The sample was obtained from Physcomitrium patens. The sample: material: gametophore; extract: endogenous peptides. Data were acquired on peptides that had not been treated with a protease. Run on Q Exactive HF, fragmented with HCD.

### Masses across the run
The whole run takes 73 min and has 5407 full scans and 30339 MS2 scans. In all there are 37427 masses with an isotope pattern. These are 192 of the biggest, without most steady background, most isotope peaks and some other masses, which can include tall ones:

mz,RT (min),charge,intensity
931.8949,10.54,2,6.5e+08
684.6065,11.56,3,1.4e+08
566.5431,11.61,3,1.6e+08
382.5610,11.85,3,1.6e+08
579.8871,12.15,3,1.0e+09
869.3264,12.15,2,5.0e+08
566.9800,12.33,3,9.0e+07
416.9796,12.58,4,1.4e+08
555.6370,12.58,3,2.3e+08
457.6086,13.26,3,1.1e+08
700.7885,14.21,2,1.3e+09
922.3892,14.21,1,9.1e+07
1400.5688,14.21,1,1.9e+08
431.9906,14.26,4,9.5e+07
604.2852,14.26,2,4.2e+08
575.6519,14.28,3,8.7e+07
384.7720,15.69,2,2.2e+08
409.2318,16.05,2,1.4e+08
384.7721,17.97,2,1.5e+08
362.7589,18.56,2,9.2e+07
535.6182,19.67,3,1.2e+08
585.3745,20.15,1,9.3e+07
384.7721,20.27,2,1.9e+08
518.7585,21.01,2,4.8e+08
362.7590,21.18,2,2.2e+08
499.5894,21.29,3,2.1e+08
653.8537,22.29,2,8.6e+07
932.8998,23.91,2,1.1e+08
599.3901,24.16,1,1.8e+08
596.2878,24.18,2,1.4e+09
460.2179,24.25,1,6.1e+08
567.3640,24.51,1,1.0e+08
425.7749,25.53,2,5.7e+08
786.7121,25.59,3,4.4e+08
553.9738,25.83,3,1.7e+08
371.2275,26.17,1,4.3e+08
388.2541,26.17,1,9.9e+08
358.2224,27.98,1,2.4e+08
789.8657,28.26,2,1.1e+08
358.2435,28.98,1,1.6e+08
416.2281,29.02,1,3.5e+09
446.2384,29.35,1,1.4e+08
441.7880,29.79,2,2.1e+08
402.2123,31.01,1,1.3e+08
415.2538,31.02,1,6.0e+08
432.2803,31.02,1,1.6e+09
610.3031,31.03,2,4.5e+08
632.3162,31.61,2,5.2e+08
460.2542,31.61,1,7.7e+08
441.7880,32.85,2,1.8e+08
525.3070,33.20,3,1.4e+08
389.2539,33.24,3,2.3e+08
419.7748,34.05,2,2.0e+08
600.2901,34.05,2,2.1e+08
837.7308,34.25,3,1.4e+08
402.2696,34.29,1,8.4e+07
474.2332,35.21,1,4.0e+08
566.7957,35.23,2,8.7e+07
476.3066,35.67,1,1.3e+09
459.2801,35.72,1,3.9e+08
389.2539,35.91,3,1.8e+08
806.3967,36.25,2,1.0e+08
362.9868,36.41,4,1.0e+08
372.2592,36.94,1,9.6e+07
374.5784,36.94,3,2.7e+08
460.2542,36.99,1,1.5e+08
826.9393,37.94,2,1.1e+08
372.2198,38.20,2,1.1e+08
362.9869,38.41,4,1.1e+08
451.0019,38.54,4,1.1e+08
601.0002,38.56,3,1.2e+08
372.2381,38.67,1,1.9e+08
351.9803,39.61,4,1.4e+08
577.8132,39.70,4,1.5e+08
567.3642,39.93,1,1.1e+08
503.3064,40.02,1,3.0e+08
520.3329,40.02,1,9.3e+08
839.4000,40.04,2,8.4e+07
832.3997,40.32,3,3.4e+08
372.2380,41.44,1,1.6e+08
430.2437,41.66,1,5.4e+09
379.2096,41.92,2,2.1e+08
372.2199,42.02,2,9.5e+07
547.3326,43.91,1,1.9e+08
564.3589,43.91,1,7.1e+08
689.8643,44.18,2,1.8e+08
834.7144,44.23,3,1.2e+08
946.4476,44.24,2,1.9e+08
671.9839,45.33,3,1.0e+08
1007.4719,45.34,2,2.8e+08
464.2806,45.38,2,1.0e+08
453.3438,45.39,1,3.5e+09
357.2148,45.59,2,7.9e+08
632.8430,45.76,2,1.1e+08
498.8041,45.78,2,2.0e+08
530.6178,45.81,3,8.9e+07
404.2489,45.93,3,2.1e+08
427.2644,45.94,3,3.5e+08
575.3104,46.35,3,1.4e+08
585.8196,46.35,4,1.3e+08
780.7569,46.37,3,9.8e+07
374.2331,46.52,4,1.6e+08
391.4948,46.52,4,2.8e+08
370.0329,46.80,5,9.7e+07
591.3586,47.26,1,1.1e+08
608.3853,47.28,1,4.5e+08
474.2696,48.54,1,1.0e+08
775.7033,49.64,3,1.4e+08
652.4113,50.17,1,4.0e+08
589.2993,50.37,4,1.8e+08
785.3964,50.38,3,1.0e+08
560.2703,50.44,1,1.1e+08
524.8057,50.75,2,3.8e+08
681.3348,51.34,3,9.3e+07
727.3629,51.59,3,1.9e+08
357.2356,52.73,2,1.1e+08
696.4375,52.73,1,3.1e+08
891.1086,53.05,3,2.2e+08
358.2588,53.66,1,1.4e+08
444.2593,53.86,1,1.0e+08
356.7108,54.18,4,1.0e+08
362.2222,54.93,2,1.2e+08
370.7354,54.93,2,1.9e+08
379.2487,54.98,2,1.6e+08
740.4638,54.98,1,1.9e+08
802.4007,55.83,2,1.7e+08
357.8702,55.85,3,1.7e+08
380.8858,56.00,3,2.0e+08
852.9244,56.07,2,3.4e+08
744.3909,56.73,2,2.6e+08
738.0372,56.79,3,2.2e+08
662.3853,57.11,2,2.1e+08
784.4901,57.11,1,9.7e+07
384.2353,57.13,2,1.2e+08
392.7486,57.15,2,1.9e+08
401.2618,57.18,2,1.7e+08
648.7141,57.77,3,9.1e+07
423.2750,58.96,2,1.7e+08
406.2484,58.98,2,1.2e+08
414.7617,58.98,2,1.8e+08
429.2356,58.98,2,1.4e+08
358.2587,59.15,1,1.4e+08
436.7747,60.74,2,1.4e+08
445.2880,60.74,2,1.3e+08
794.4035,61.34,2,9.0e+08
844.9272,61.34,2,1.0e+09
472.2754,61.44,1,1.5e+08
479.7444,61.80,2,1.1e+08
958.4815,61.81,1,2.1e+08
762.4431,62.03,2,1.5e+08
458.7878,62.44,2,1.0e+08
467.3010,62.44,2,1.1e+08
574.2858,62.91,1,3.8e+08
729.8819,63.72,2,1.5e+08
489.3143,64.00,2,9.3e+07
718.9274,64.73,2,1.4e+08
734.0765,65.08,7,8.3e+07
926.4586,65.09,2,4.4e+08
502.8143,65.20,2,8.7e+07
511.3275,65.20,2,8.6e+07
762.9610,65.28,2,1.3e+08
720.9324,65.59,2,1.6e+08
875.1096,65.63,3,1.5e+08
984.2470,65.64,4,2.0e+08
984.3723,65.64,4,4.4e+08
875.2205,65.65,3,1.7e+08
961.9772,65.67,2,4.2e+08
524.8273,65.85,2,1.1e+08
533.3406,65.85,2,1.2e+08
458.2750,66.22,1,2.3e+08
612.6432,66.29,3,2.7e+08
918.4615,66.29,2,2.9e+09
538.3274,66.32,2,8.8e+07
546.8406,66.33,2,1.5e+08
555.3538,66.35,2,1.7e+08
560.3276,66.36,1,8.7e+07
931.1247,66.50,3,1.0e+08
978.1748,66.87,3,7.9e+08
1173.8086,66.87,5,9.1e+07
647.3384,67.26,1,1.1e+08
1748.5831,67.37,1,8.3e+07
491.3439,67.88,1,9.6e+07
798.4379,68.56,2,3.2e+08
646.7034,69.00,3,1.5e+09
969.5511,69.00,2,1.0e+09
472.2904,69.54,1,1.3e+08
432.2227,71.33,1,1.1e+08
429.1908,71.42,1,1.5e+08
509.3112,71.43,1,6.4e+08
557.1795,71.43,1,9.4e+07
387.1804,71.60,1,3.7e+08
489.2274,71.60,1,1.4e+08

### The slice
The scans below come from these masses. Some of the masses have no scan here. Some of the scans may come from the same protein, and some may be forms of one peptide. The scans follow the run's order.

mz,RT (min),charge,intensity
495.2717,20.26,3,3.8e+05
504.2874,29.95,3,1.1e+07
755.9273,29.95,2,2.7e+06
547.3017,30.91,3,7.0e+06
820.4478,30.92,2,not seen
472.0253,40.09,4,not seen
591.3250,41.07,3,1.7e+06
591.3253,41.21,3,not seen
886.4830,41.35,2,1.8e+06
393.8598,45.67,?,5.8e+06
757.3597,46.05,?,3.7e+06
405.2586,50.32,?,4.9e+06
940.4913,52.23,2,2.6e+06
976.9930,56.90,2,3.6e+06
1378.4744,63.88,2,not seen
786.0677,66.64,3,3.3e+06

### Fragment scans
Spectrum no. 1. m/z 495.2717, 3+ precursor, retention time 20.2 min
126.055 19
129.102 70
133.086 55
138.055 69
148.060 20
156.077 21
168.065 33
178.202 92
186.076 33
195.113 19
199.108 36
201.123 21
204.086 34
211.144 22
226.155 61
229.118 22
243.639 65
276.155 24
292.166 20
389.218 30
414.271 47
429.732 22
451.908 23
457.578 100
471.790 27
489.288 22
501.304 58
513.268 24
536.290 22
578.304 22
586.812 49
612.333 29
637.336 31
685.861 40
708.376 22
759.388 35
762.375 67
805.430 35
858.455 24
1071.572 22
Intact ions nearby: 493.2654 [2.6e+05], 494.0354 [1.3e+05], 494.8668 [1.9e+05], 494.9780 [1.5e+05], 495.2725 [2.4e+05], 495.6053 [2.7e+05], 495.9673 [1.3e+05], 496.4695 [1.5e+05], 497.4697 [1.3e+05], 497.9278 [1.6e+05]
Matched peaks:
  457.58 y13³⁺
  501.30 y4
  586.81 y11²⁺
  685.86 y13²⁺
  759.39 y6
  637.34 y12²⁺
  612.33 y5-H2O
  276.16 y2
  513.27 internal PTTGGV
  858.46 y7
  536.29 y10²⁺
  578.30 y11-NH3²⁺
  1071.57 y10
  211.14 b2
  429.73 y7²⁺
  148.06 y1
Top hit: LPTTGGVVEEPKKE
Certainty: almost certain

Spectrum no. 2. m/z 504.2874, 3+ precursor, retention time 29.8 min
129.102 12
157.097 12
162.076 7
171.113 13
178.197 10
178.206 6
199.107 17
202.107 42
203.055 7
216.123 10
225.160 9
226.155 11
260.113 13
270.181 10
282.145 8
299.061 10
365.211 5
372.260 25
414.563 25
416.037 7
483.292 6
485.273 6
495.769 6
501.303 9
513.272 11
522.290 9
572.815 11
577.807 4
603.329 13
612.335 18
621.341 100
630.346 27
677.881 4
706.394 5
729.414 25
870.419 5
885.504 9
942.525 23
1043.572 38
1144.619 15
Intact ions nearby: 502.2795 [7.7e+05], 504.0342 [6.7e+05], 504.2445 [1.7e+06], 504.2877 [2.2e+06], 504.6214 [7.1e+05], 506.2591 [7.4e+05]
Matched peaks:
  621.34 y12²⁺
  1043.57 y10
  630.35 y5
  372.26 y3
  729.41 y6
  414.56 y12³⁺
  942.53 y9
  612.34 y5-H2O
  199.11 internal PT
  1144.62 y11
  171.11 internal GL
  157.10 b2
  129.10 a2
  226.16 internal PK
  572.82 y11²⁺
  270.18 b3
  522.29 y10²⁺
  501.30 y4
  885.50 y8
  483.29 y4-H2O
  365.21 y6²⁺
  706.39 y14²⁺
  677.88 y13²⁺
Top hit: VGLPTTGGVVEEPKK
Certainty: almost certain

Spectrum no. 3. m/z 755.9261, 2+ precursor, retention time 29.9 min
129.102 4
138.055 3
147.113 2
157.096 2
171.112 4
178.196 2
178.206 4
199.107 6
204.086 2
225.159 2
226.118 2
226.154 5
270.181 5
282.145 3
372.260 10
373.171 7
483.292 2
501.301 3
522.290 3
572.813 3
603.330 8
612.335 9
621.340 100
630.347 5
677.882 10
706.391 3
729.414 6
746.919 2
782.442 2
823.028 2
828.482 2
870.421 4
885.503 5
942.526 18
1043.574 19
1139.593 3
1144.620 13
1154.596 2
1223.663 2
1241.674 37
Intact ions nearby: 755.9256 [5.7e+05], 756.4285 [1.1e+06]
Same neutral mass as scan 2, at another charge and at about the same time. Shared peaks include that scan's y9, y10, y10²⁺, y11, y11²⁺, y12²⁺, y13²⁺ and y14²⁺.
Matched peaks:
  621.34 y12²⁺
  1241.67 y12
  1043.57 y10
  942.53 y9
  1144.62 y11
  677.88 y13²⁺
  372.26 y3
  612.34 y5-H2O
  729.41 y6
  199.11 internal PT
  270.18 b3
  226.15 internal PK
  630.35 y5
  885.50 y8
  171.11 internal GL
  129.10 a2
  706.39 y14²⁺
  501.30 y4
  522.29 y10²⁺
  572.81 y11²⁺
  1139.59 b12
  157.10 b2
  828.48 y7
  746.92 prec-H2O²⁺
  1223.66 y12-H2O
  483.29 y4-H2O
  147.11 y1
  782.44 b9
Top hit: VGLPTTGGVVEEPKK
Certainty: almost certain

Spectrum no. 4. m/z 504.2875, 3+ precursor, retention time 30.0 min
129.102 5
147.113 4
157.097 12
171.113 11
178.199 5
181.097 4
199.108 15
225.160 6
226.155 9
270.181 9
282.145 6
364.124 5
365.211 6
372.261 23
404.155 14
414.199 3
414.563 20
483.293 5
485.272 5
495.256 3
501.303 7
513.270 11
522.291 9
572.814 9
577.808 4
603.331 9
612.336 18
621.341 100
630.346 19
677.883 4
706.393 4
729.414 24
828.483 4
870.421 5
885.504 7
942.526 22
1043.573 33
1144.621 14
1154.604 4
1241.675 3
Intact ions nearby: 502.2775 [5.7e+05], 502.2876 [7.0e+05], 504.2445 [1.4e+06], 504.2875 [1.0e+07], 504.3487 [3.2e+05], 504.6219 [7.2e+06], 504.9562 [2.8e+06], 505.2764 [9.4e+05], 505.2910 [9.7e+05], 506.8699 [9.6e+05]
Same precursor as scan 2 and at about the same time. Recurring here: that scan's y10, y10²⁺, y11, y11²⁺, y12²⁺, y12³⁺, y13²⁺ and y14²⁺.
Matched peaks:
  621.34 y12²⁺
  1043.57 y10
  729.41 y6
  372.26 y3
  942.53 y9
  414.56 y12³⁺
  630.35 y5
  612.34 y5-H2O
  199.11 internal PT
  1144.62 y11
  157.10 b2
  171.11 internal GL
  513.27 internal PTTGGV
  522.29 y10²⁺
  226.16 internal PK
  270.18 b3
  572.81 y11²⁺
  885.50 y8
  501.30 y4
  365.21 y6²⁺
  129.10 a2
  483.29 y4-H2O
  706.39 y14²⁺
  181.10 internal PT-H2O
  828.48 y7
  677.88 y13²⁺
  147.11 y1
  414.20 internal PTTGG
  1241.68 y12
Top hit: VGLPTTGGVVEEPKK
Certainty: almost certain

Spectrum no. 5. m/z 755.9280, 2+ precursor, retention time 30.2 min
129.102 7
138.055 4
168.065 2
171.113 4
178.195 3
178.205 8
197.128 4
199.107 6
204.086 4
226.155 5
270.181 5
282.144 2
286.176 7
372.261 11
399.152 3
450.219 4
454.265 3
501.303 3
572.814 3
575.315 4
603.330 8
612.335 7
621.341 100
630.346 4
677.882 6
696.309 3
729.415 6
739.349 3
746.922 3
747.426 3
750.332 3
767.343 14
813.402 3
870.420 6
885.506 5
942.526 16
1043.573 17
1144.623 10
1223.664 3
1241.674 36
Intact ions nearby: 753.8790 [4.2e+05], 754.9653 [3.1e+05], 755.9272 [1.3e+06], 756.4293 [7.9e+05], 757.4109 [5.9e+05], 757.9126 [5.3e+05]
Same neutral mass as scan 4, at another charge and at about the same time. Shared peaks include that scan's y8, y9, y10, y11, y11²⁺, y12, y12²⁺ and y13²⁺.
Matched peaks:
  621.34 y12²⁺
  1241.67 y12
  1043.57 y10
  942.53 y9
  372.26 y3
  1144.62 y11
  612.34 y5-H2O
  129.10 a2
  677.88 y13²⁺
  199.11 internal PT
  729.42 y6
  885.51 y8
  270.18 b3
  226.16 internal PK
  630.35 y5
  171.11 internal GL
  572.81 y11²⁺
  747.43 prec-H2O²⁺ iso1
  501.30 y4
  746.92 prec-H2O²⁺
  1223.66 y12-H2O
Top hit: VGLPTTGGVVEEPKK
Certainty: almost certain

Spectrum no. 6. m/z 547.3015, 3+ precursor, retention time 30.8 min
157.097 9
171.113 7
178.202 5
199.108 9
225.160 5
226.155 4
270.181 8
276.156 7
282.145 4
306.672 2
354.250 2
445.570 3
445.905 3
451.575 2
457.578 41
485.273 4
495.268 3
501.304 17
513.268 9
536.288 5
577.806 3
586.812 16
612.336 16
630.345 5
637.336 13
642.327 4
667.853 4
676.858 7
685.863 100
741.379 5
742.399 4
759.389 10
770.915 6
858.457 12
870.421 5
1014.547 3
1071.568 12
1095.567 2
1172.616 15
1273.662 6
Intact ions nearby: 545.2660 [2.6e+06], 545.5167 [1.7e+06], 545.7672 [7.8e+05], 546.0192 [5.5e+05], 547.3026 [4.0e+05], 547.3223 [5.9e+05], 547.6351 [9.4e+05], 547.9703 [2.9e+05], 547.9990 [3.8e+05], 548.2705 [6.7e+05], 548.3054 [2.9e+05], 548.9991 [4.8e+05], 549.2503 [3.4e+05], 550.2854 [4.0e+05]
Against scan 5, this peptide measures about 129.04 Da heavier. Shared peaks include scan 5's b3. Moved by the same mass: that scan's y3 to 501.30 (y4 here), y4 to 630.35 (y5 here), y5 to 759.39 (y6 here), y6 to 858.46 (y7 here), y8 to 1014.55 (y9 here).
Matched peaks:
  685.86 y13²⁺
  457.58 y13³⁺
  501.30 y4
  612.34 y5-H2O
  586.81 y11²⁺
  1172.62 y11
  637.34 y12²⁺
  858.46 y7
  1071.57 y10
  759.39 y6
  513.27 internal PTTGGV
  157.10 b2
  199.11 internal PT
  270.18 b3
  171.11 internal GL
  276.16 y2
  676.86 y13-H2O²⁺
  770.92 y15²⁺
  1273.66 y12
  536.29 y10²⁺
  630.35 y5
  741.38 y6-H2O
  742.40 y14²⁺
  226.16 internal PK
  1014.55 y9
  495.27 y14³⁺
  577.81 y11-H2O²⁺
  306.67 y5-H2O²⁺
  354.25 internal PKK
Top hit: VGLPTTGGVVEEPKKE
Certainty: almost certain

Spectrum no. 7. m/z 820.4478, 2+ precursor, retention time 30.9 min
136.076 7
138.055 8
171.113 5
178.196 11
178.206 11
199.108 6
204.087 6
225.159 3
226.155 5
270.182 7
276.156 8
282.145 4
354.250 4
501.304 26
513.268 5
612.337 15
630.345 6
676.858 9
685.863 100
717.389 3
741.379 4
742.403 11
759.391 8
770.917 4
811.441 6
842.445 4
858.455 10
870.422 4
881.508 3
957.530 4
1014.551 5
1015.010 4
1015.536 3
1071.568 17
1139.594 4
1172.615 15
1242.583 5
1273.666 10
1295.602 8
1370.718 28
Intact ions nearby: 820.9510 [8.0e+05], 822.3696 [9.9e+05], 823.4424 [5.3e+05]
The same neutral mass as scan 6, at another charge and at about the same time. Shared peaks include that scan's y7, y9, y10, y11, y12, y13²⁺, y14²⁺ and y15²⁺.
Matched peaks:
  685.86 y13²⁺
  1370.72 y13
  501.30 y4
  1071.57 y10
  612.34 y5-H2O
  1172.62 y11
  742.40 y14²⁺
  858.46 y7
  1273.67 y12
  676.86 y13-H2O²⁺
  276.16 y2
  759.39 y6
  270.18 b3
  630.35 y5
  811.44 prec-H2O²⁺
  199.11 internal PT
  226.16 internal PK
  1014.55 y9
  513.27 internal PTTGGV
  171.11 internal GL
  1139.59 b12
  354.25 internal PKK
  770.92 y15²⁺
  957.53 y8
  741.38 y6-H2O
  881.51 b10
Top hit: VGLPTTGGVVEEPKKE
Certainty: almost certain

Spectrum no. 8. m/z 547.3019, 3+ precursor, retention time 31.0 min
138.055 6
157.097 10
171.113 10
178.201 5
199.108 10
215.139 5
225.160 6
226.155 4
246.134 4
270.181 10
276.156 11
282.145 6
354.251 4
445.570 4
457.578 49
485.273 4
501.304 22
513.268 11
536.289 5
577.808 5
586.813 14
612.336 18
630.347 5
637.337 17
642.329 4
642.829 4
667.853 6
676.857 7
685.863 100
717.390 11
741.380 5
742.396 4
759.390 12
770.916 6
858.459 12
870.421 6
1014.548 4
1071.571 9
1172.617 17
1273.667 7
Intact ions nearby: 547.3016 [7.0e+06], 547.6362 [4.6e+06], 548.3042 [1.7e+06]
Same precursor as scan 6 and at about the same time. Recurring here: that scan's y10²⁺, y11, y11²⁺, y12, y12²⁺, y13²⁺, y13³⁺ and y15²⁺.
Matched peaks:
  685.86 y13²⁺
  457.58 y13³⁺
  501.30 y4
  612.34 y5-H2O
  1172.62 y11
  637.34 y12²⁺
  586.81 y11²⁺
  858.46 y7
  759.39 y6
  513.27 internal PTTGGV
  276.16 y2
  199.11 internal PT
  270.18 b3
  171.11 internal GL
  157.10 b2
  1071.57 y10
  676.86 y13-H2O²⁺
  1273.67 y12
  770.92 y15²⁺
  741.38 y6-H2O
  630.35 y5
  536.29 y10²⁺
  577.81 y11-H2O²⁺
  226.16 internal PK
  354.25 internal PKK
  1014.55 y9
Top hit: VGLPTTGGVVEEPKKE
Certainty: almost certain

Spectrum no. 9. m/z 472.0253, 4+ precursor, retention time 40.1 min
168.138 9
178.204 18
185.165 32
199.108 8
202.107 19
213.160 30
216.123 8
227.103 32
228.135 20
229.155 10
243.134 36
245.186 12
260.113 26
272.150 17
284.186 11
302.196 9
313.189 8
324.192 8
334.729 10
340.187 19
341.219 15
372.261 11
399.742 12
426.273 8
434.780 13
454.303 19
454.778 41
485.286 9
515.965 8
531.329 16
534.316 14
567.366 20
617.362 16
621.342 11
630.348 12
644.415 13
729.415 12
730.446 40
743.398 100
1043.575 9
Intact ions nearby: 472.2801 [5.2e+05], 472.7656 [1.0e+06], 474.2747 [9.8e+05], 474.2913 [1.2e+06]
Relative to scan 5, this peptide measures about 374.23 Da heavier. Shared peaks include scan 5's y3, y5, y6, y10 and y12²⁺. Shifted by that mass: scan 5's b3 to 644.42 (b6 here).
Matched peaks:
  531.33 b5
  644.42 b6
  630.35 y5
  729.42 y6
  621.34 y12²⁺
  372.26 y3
  1043.58 y10
Top hit: KVFVGLPTTGGVVEEPKK
Certainty: highly likely

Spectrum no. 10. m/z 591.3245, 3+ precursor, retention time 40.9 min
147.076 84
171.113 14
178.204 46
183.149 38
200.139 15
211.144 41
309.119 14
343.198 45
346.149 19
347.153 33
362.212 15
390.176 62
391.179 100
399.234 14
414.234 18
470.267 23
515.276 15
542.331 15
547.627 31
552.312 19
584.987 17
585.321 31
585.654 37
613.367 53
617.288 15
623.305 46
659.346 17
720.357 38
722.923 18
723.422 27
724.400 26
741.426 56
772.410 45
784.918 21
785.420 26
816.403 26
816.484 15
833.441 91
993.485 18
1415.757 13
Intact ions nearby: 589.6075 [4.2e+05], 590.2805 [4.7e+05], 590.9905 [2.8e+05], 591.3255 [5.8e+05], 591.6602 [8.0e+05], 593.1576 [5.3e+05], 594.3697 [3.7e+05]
Matched peaks:
  833.44 b8
  147.08 y1
  741.43 y7
  613.37 y6
  623.31 internal PPELAD
  343.20 y3
  772.41 y15-H2O²⁺
  211.14 b2
  183.15 a2
  585.65 prec-NH3³⁺
  585.32 prec-H2O³⁺
  724.40 y7-NH3
  470.27 y9²⁺
  414.23 y4
  542.33 y5
  200.14 internal AK
  399.23 internal QAKA
Top hit: IPPPELADPTQAKAPVQ
Certainty: almost certain

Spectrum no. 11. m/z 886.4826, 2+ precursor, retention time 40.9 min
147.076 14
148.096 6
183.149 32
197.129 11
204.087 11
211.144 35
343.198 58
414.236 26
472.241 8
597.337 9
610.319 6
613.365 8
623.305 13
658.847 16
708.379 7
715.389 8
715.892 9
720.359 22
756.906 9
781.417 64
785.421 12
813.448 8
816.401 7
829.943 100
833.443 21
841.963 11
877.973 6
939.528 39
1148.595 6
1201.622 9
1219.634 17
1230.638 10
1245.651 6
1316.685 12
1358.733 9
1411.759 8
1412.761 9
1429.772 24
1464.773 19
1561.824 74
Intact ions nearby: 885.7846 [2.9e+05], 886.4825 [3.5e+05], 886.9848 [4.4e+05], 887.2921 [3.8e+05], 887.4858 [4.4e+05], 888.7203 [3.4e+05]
Same neutral mass as scan 10, at another charge and at about the same time. Shared peaks include that scan's b2, b8, y1, y3, y4 and y6.
Matched peaks:
  829.94 y16²⁺
  1561.82 y15
  781.42 y15²⁺
  343.20 y3
  939.53 y9
  211.14 b2
  183.15 a2
  414.24 y4
  1429.77 b14
  833.44 b8
  1464.77 y14
  147.08 y1
  623.31 internal PPELAD
  197.13 internal PV
  1230.64 b12
  597.34 internal PTQAKA
  1412.76 b14-H2O iso1
  715.89 b14²⁺ iso1
  1358.73 b13
  715.39 b14²⁺
  813.45 b16²⁺
  613.37 y6
  1411.76 b14-H2O
  877.97 prec-NH3²⁺
Top hit: IPPPELADPTQAKAPVQ
Certainty: almost certain

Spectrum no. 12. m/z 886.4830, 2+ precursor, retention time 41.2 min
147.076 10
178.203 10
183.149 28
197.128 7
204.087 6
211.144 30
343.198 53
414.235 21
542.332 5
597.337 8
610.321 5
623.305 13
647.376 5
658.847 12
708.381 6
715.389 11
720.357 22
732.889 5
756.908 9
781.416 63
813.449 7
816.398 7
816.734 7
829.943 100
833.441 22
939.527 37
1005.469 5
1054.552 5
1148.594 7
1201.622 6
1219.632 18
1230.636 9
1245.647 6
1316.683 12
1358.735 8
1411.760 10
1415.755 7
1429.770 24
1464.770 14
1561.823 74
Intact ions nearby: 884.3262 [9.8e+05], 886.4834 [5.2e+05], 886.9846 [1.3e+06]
The same neutral mass as scan 10, in a different charge state and at about the same time. The peaks in common include scan 10's b2, b8, y1, y3, y4 and y5.
Matched peaks:
  829.94 y16²⁺
  1561.82 y15
  781.42 y15²⁺
  343.20 y3
  939.53 y9
  211.14 b2
  183.15 a2
  1429.77 b14
  833.44 b8
  414.24 y4
  1464.77 y14
  623.31 internal PPELAD
  715.39 b14²⁺
  1411.76 b14-H2O
  147.08 y1
  1230.64 b12
  597.34 internal PTQAKA
  1358.74 b13
  197.13 internal PV
  813.45 b16²⁺
  542.33 y5
  1054.55 y10
  647.38 b6
  732.89 y14²⁺
Top hit: IPPPELADPTQAKAPVQ
Certainty: almost certain

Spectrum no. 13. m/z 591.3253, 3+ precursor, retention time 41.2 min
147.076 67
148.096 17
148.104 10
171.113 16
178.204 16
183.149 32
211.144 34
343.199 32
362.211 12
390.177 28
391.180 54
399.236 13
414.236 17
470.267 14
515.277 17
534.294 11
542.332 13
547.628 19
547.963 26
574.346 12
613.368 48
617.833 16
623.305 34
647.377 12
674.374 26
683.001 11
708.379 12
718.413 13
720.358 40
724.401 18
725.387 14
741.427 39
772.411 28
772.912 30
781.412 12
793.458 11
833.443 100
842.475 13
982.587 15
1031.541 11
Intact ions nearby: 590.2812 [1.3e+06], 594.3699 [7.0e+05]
Same precursor as scan 10 and at about the same time. Recurring here: scan 10's b8, y1, y3, y4, y5, y6, y7 and y9²⁺.
Matched peaks:
  833.44 b8
  147.08 y1
  613.37 y6
  741.43 y7
  623.31 internal PPELAD
  211.14 b2
  343.20 y3
  183.15 a2
  772.91 y15-H2O²⁺ iso1
  772.41 y15-H2O²⁺
  724.40 y7-NH3
  414.24 y4
  470.27 y9²⁺
  718.41 b7
  842.48 y8
  399.24 internal QAKA
  542.33 y5
  647.38 b6
  781.41 y15²⁺
  1031.54 b10
  534.29 b5
Top hit: IPPPELADPTQAKAPVQ
Certainty: almost certain

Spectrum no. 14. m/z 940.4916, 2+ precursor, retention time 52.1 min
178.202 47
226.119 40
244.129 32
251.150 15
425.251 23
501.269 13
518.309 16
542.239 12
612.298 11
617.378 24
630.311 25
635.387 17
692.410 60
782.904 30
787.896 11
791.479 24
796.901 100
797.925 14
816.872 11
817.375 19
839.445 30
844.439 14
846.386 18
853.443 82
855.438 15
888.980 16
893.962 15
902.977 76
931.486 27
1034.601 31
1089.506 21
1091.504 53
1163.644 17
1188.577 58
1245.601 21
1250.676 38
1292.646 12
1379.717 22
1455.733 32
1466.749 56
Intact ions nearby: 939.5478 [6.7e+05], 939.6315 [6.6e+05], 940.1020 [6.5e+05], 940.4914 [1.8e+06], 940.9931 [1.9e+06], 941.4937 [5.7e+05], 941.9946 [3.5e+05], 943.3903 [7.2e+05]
Matched peaks:
  796.90 b16²⁺
  853.44 b17²⁺
  902.98 b18²⁺
  692.41 y7
  1188.58 b12
  1466.75 y15
  1250.68 y13
  244.13 internal DK
  1455.73 b15
  1034.60 y11
  931.49 prec-H2O²⁺
  630.31 b6
  791.48 y8
  425.25 y4
  1379.72 y14
  1089.51 b11
  1245.60 b13
  846.39 b8
  635.39 y6
  1163.64 y12
  855.44 y17²⁺
  251.15 internal LH
  797.93 y16²⁺
  844.44 b17-H2O²⁺
  501.27 b5
  787.90 b16-H2O²⁺
  612.30 b6-H2O
Top hit: GLDKSESEGSVVGPLHLVG
Certainty: almost certain

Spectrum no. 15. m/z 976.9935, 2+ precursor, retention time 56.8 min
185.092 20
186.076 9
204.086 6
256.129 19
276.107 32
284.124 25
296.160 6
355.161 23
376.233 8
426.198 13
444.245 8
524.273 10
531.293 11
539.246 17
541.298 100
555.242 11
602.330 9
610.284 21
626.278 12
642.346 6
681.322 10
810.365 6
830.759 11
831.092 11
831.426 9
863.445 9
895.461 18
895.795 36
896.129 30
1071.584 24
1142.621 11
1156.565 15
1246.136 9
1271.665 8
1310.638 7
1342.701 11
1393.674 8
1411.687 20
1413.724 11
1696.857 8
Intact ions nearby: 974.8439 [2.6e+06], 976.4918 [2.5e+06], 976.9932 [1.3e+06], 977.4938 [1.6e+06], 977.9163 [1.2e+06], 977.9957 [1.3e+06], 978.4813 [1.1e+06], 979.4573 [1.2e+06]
Matched peaks: nothing assigned
Top hit: unassigned

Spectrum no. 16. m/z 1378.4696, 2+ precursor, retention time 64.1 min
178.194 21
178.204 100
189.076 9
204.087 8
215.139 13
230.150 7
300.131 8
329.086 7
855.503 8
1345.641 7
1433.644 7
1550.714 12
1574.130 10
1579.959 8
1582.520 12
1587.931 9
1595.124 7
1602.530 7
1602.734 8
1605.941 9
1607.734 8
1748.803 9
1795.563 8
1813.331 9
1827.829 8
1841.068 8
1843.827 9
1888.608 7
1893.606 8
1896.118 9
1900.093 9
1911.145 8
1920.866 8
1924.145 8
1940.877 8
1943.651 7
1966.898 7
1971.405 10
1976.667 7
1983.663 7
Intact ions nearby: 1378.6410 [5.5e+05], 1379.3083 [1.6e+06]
Matched peaks: nothing assigned
Top hit: unassigned

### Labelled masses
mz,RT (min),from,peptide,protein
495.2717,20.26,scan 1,LPTTGGVVEEPKKE,Uncharacterized protein (A9SAR7)
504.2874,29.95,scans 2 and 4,VGLPTTGGVVEEPKK,Uncharacterized protein (A9SAR7)
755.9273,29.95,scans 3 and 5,VGLPTTGGVVEEPKK,Uncharacterized protein (A9SAR7)
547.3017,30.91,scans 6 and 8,VGLPTTGGVVEEPKKE,Uncharacterized protein (A9SAR7)
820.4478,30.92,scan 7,VGLPTTGGVVEEPKKE,Uncharacterized protein (A9SAR7)
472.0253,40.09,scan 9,KVFVGLPTTGGVVEEPKK,Uncharacterized protein (A9SAR7)
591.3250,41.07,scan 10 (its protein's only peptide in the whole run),IPPPELADPTQAKAPVQ,Dienelactone hydrolase domain-containing protein (A0A2K1J7B0) (rests on one peptide)
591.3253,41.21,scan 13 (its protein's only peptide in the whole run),IPPPELADPTQAKAPVQ,Dienelactone hydrolase domain-containing protein (A0A2K1J7B0) (rests on one peptide)
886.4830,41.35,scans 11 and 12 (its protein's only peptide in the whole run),IPPPELADPTQAKAPVQ,Dienelactone hydrolase domain-containing protein (A0A2K1J7B0) (rests on one peptide)
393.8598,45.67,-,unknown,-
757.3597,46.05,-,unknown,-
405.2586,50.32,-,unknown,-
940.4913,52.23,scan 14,GLDKSESEGSVVGPLHLVG,4-hydroxyphenylpyruvate dioxygenase (A9RPY0)
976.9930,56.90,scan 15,unknown,-
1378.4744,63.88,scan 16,unknown,-
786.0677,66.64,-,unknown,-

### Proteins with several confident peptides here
- Scans 1, 2, 3, 4, 5, 6, 7, 8 and 9: 4 peptides of Uncharacterized protein (LOC112288675, A9SAR7). These scans cover residues 361-379 of its 379 residues.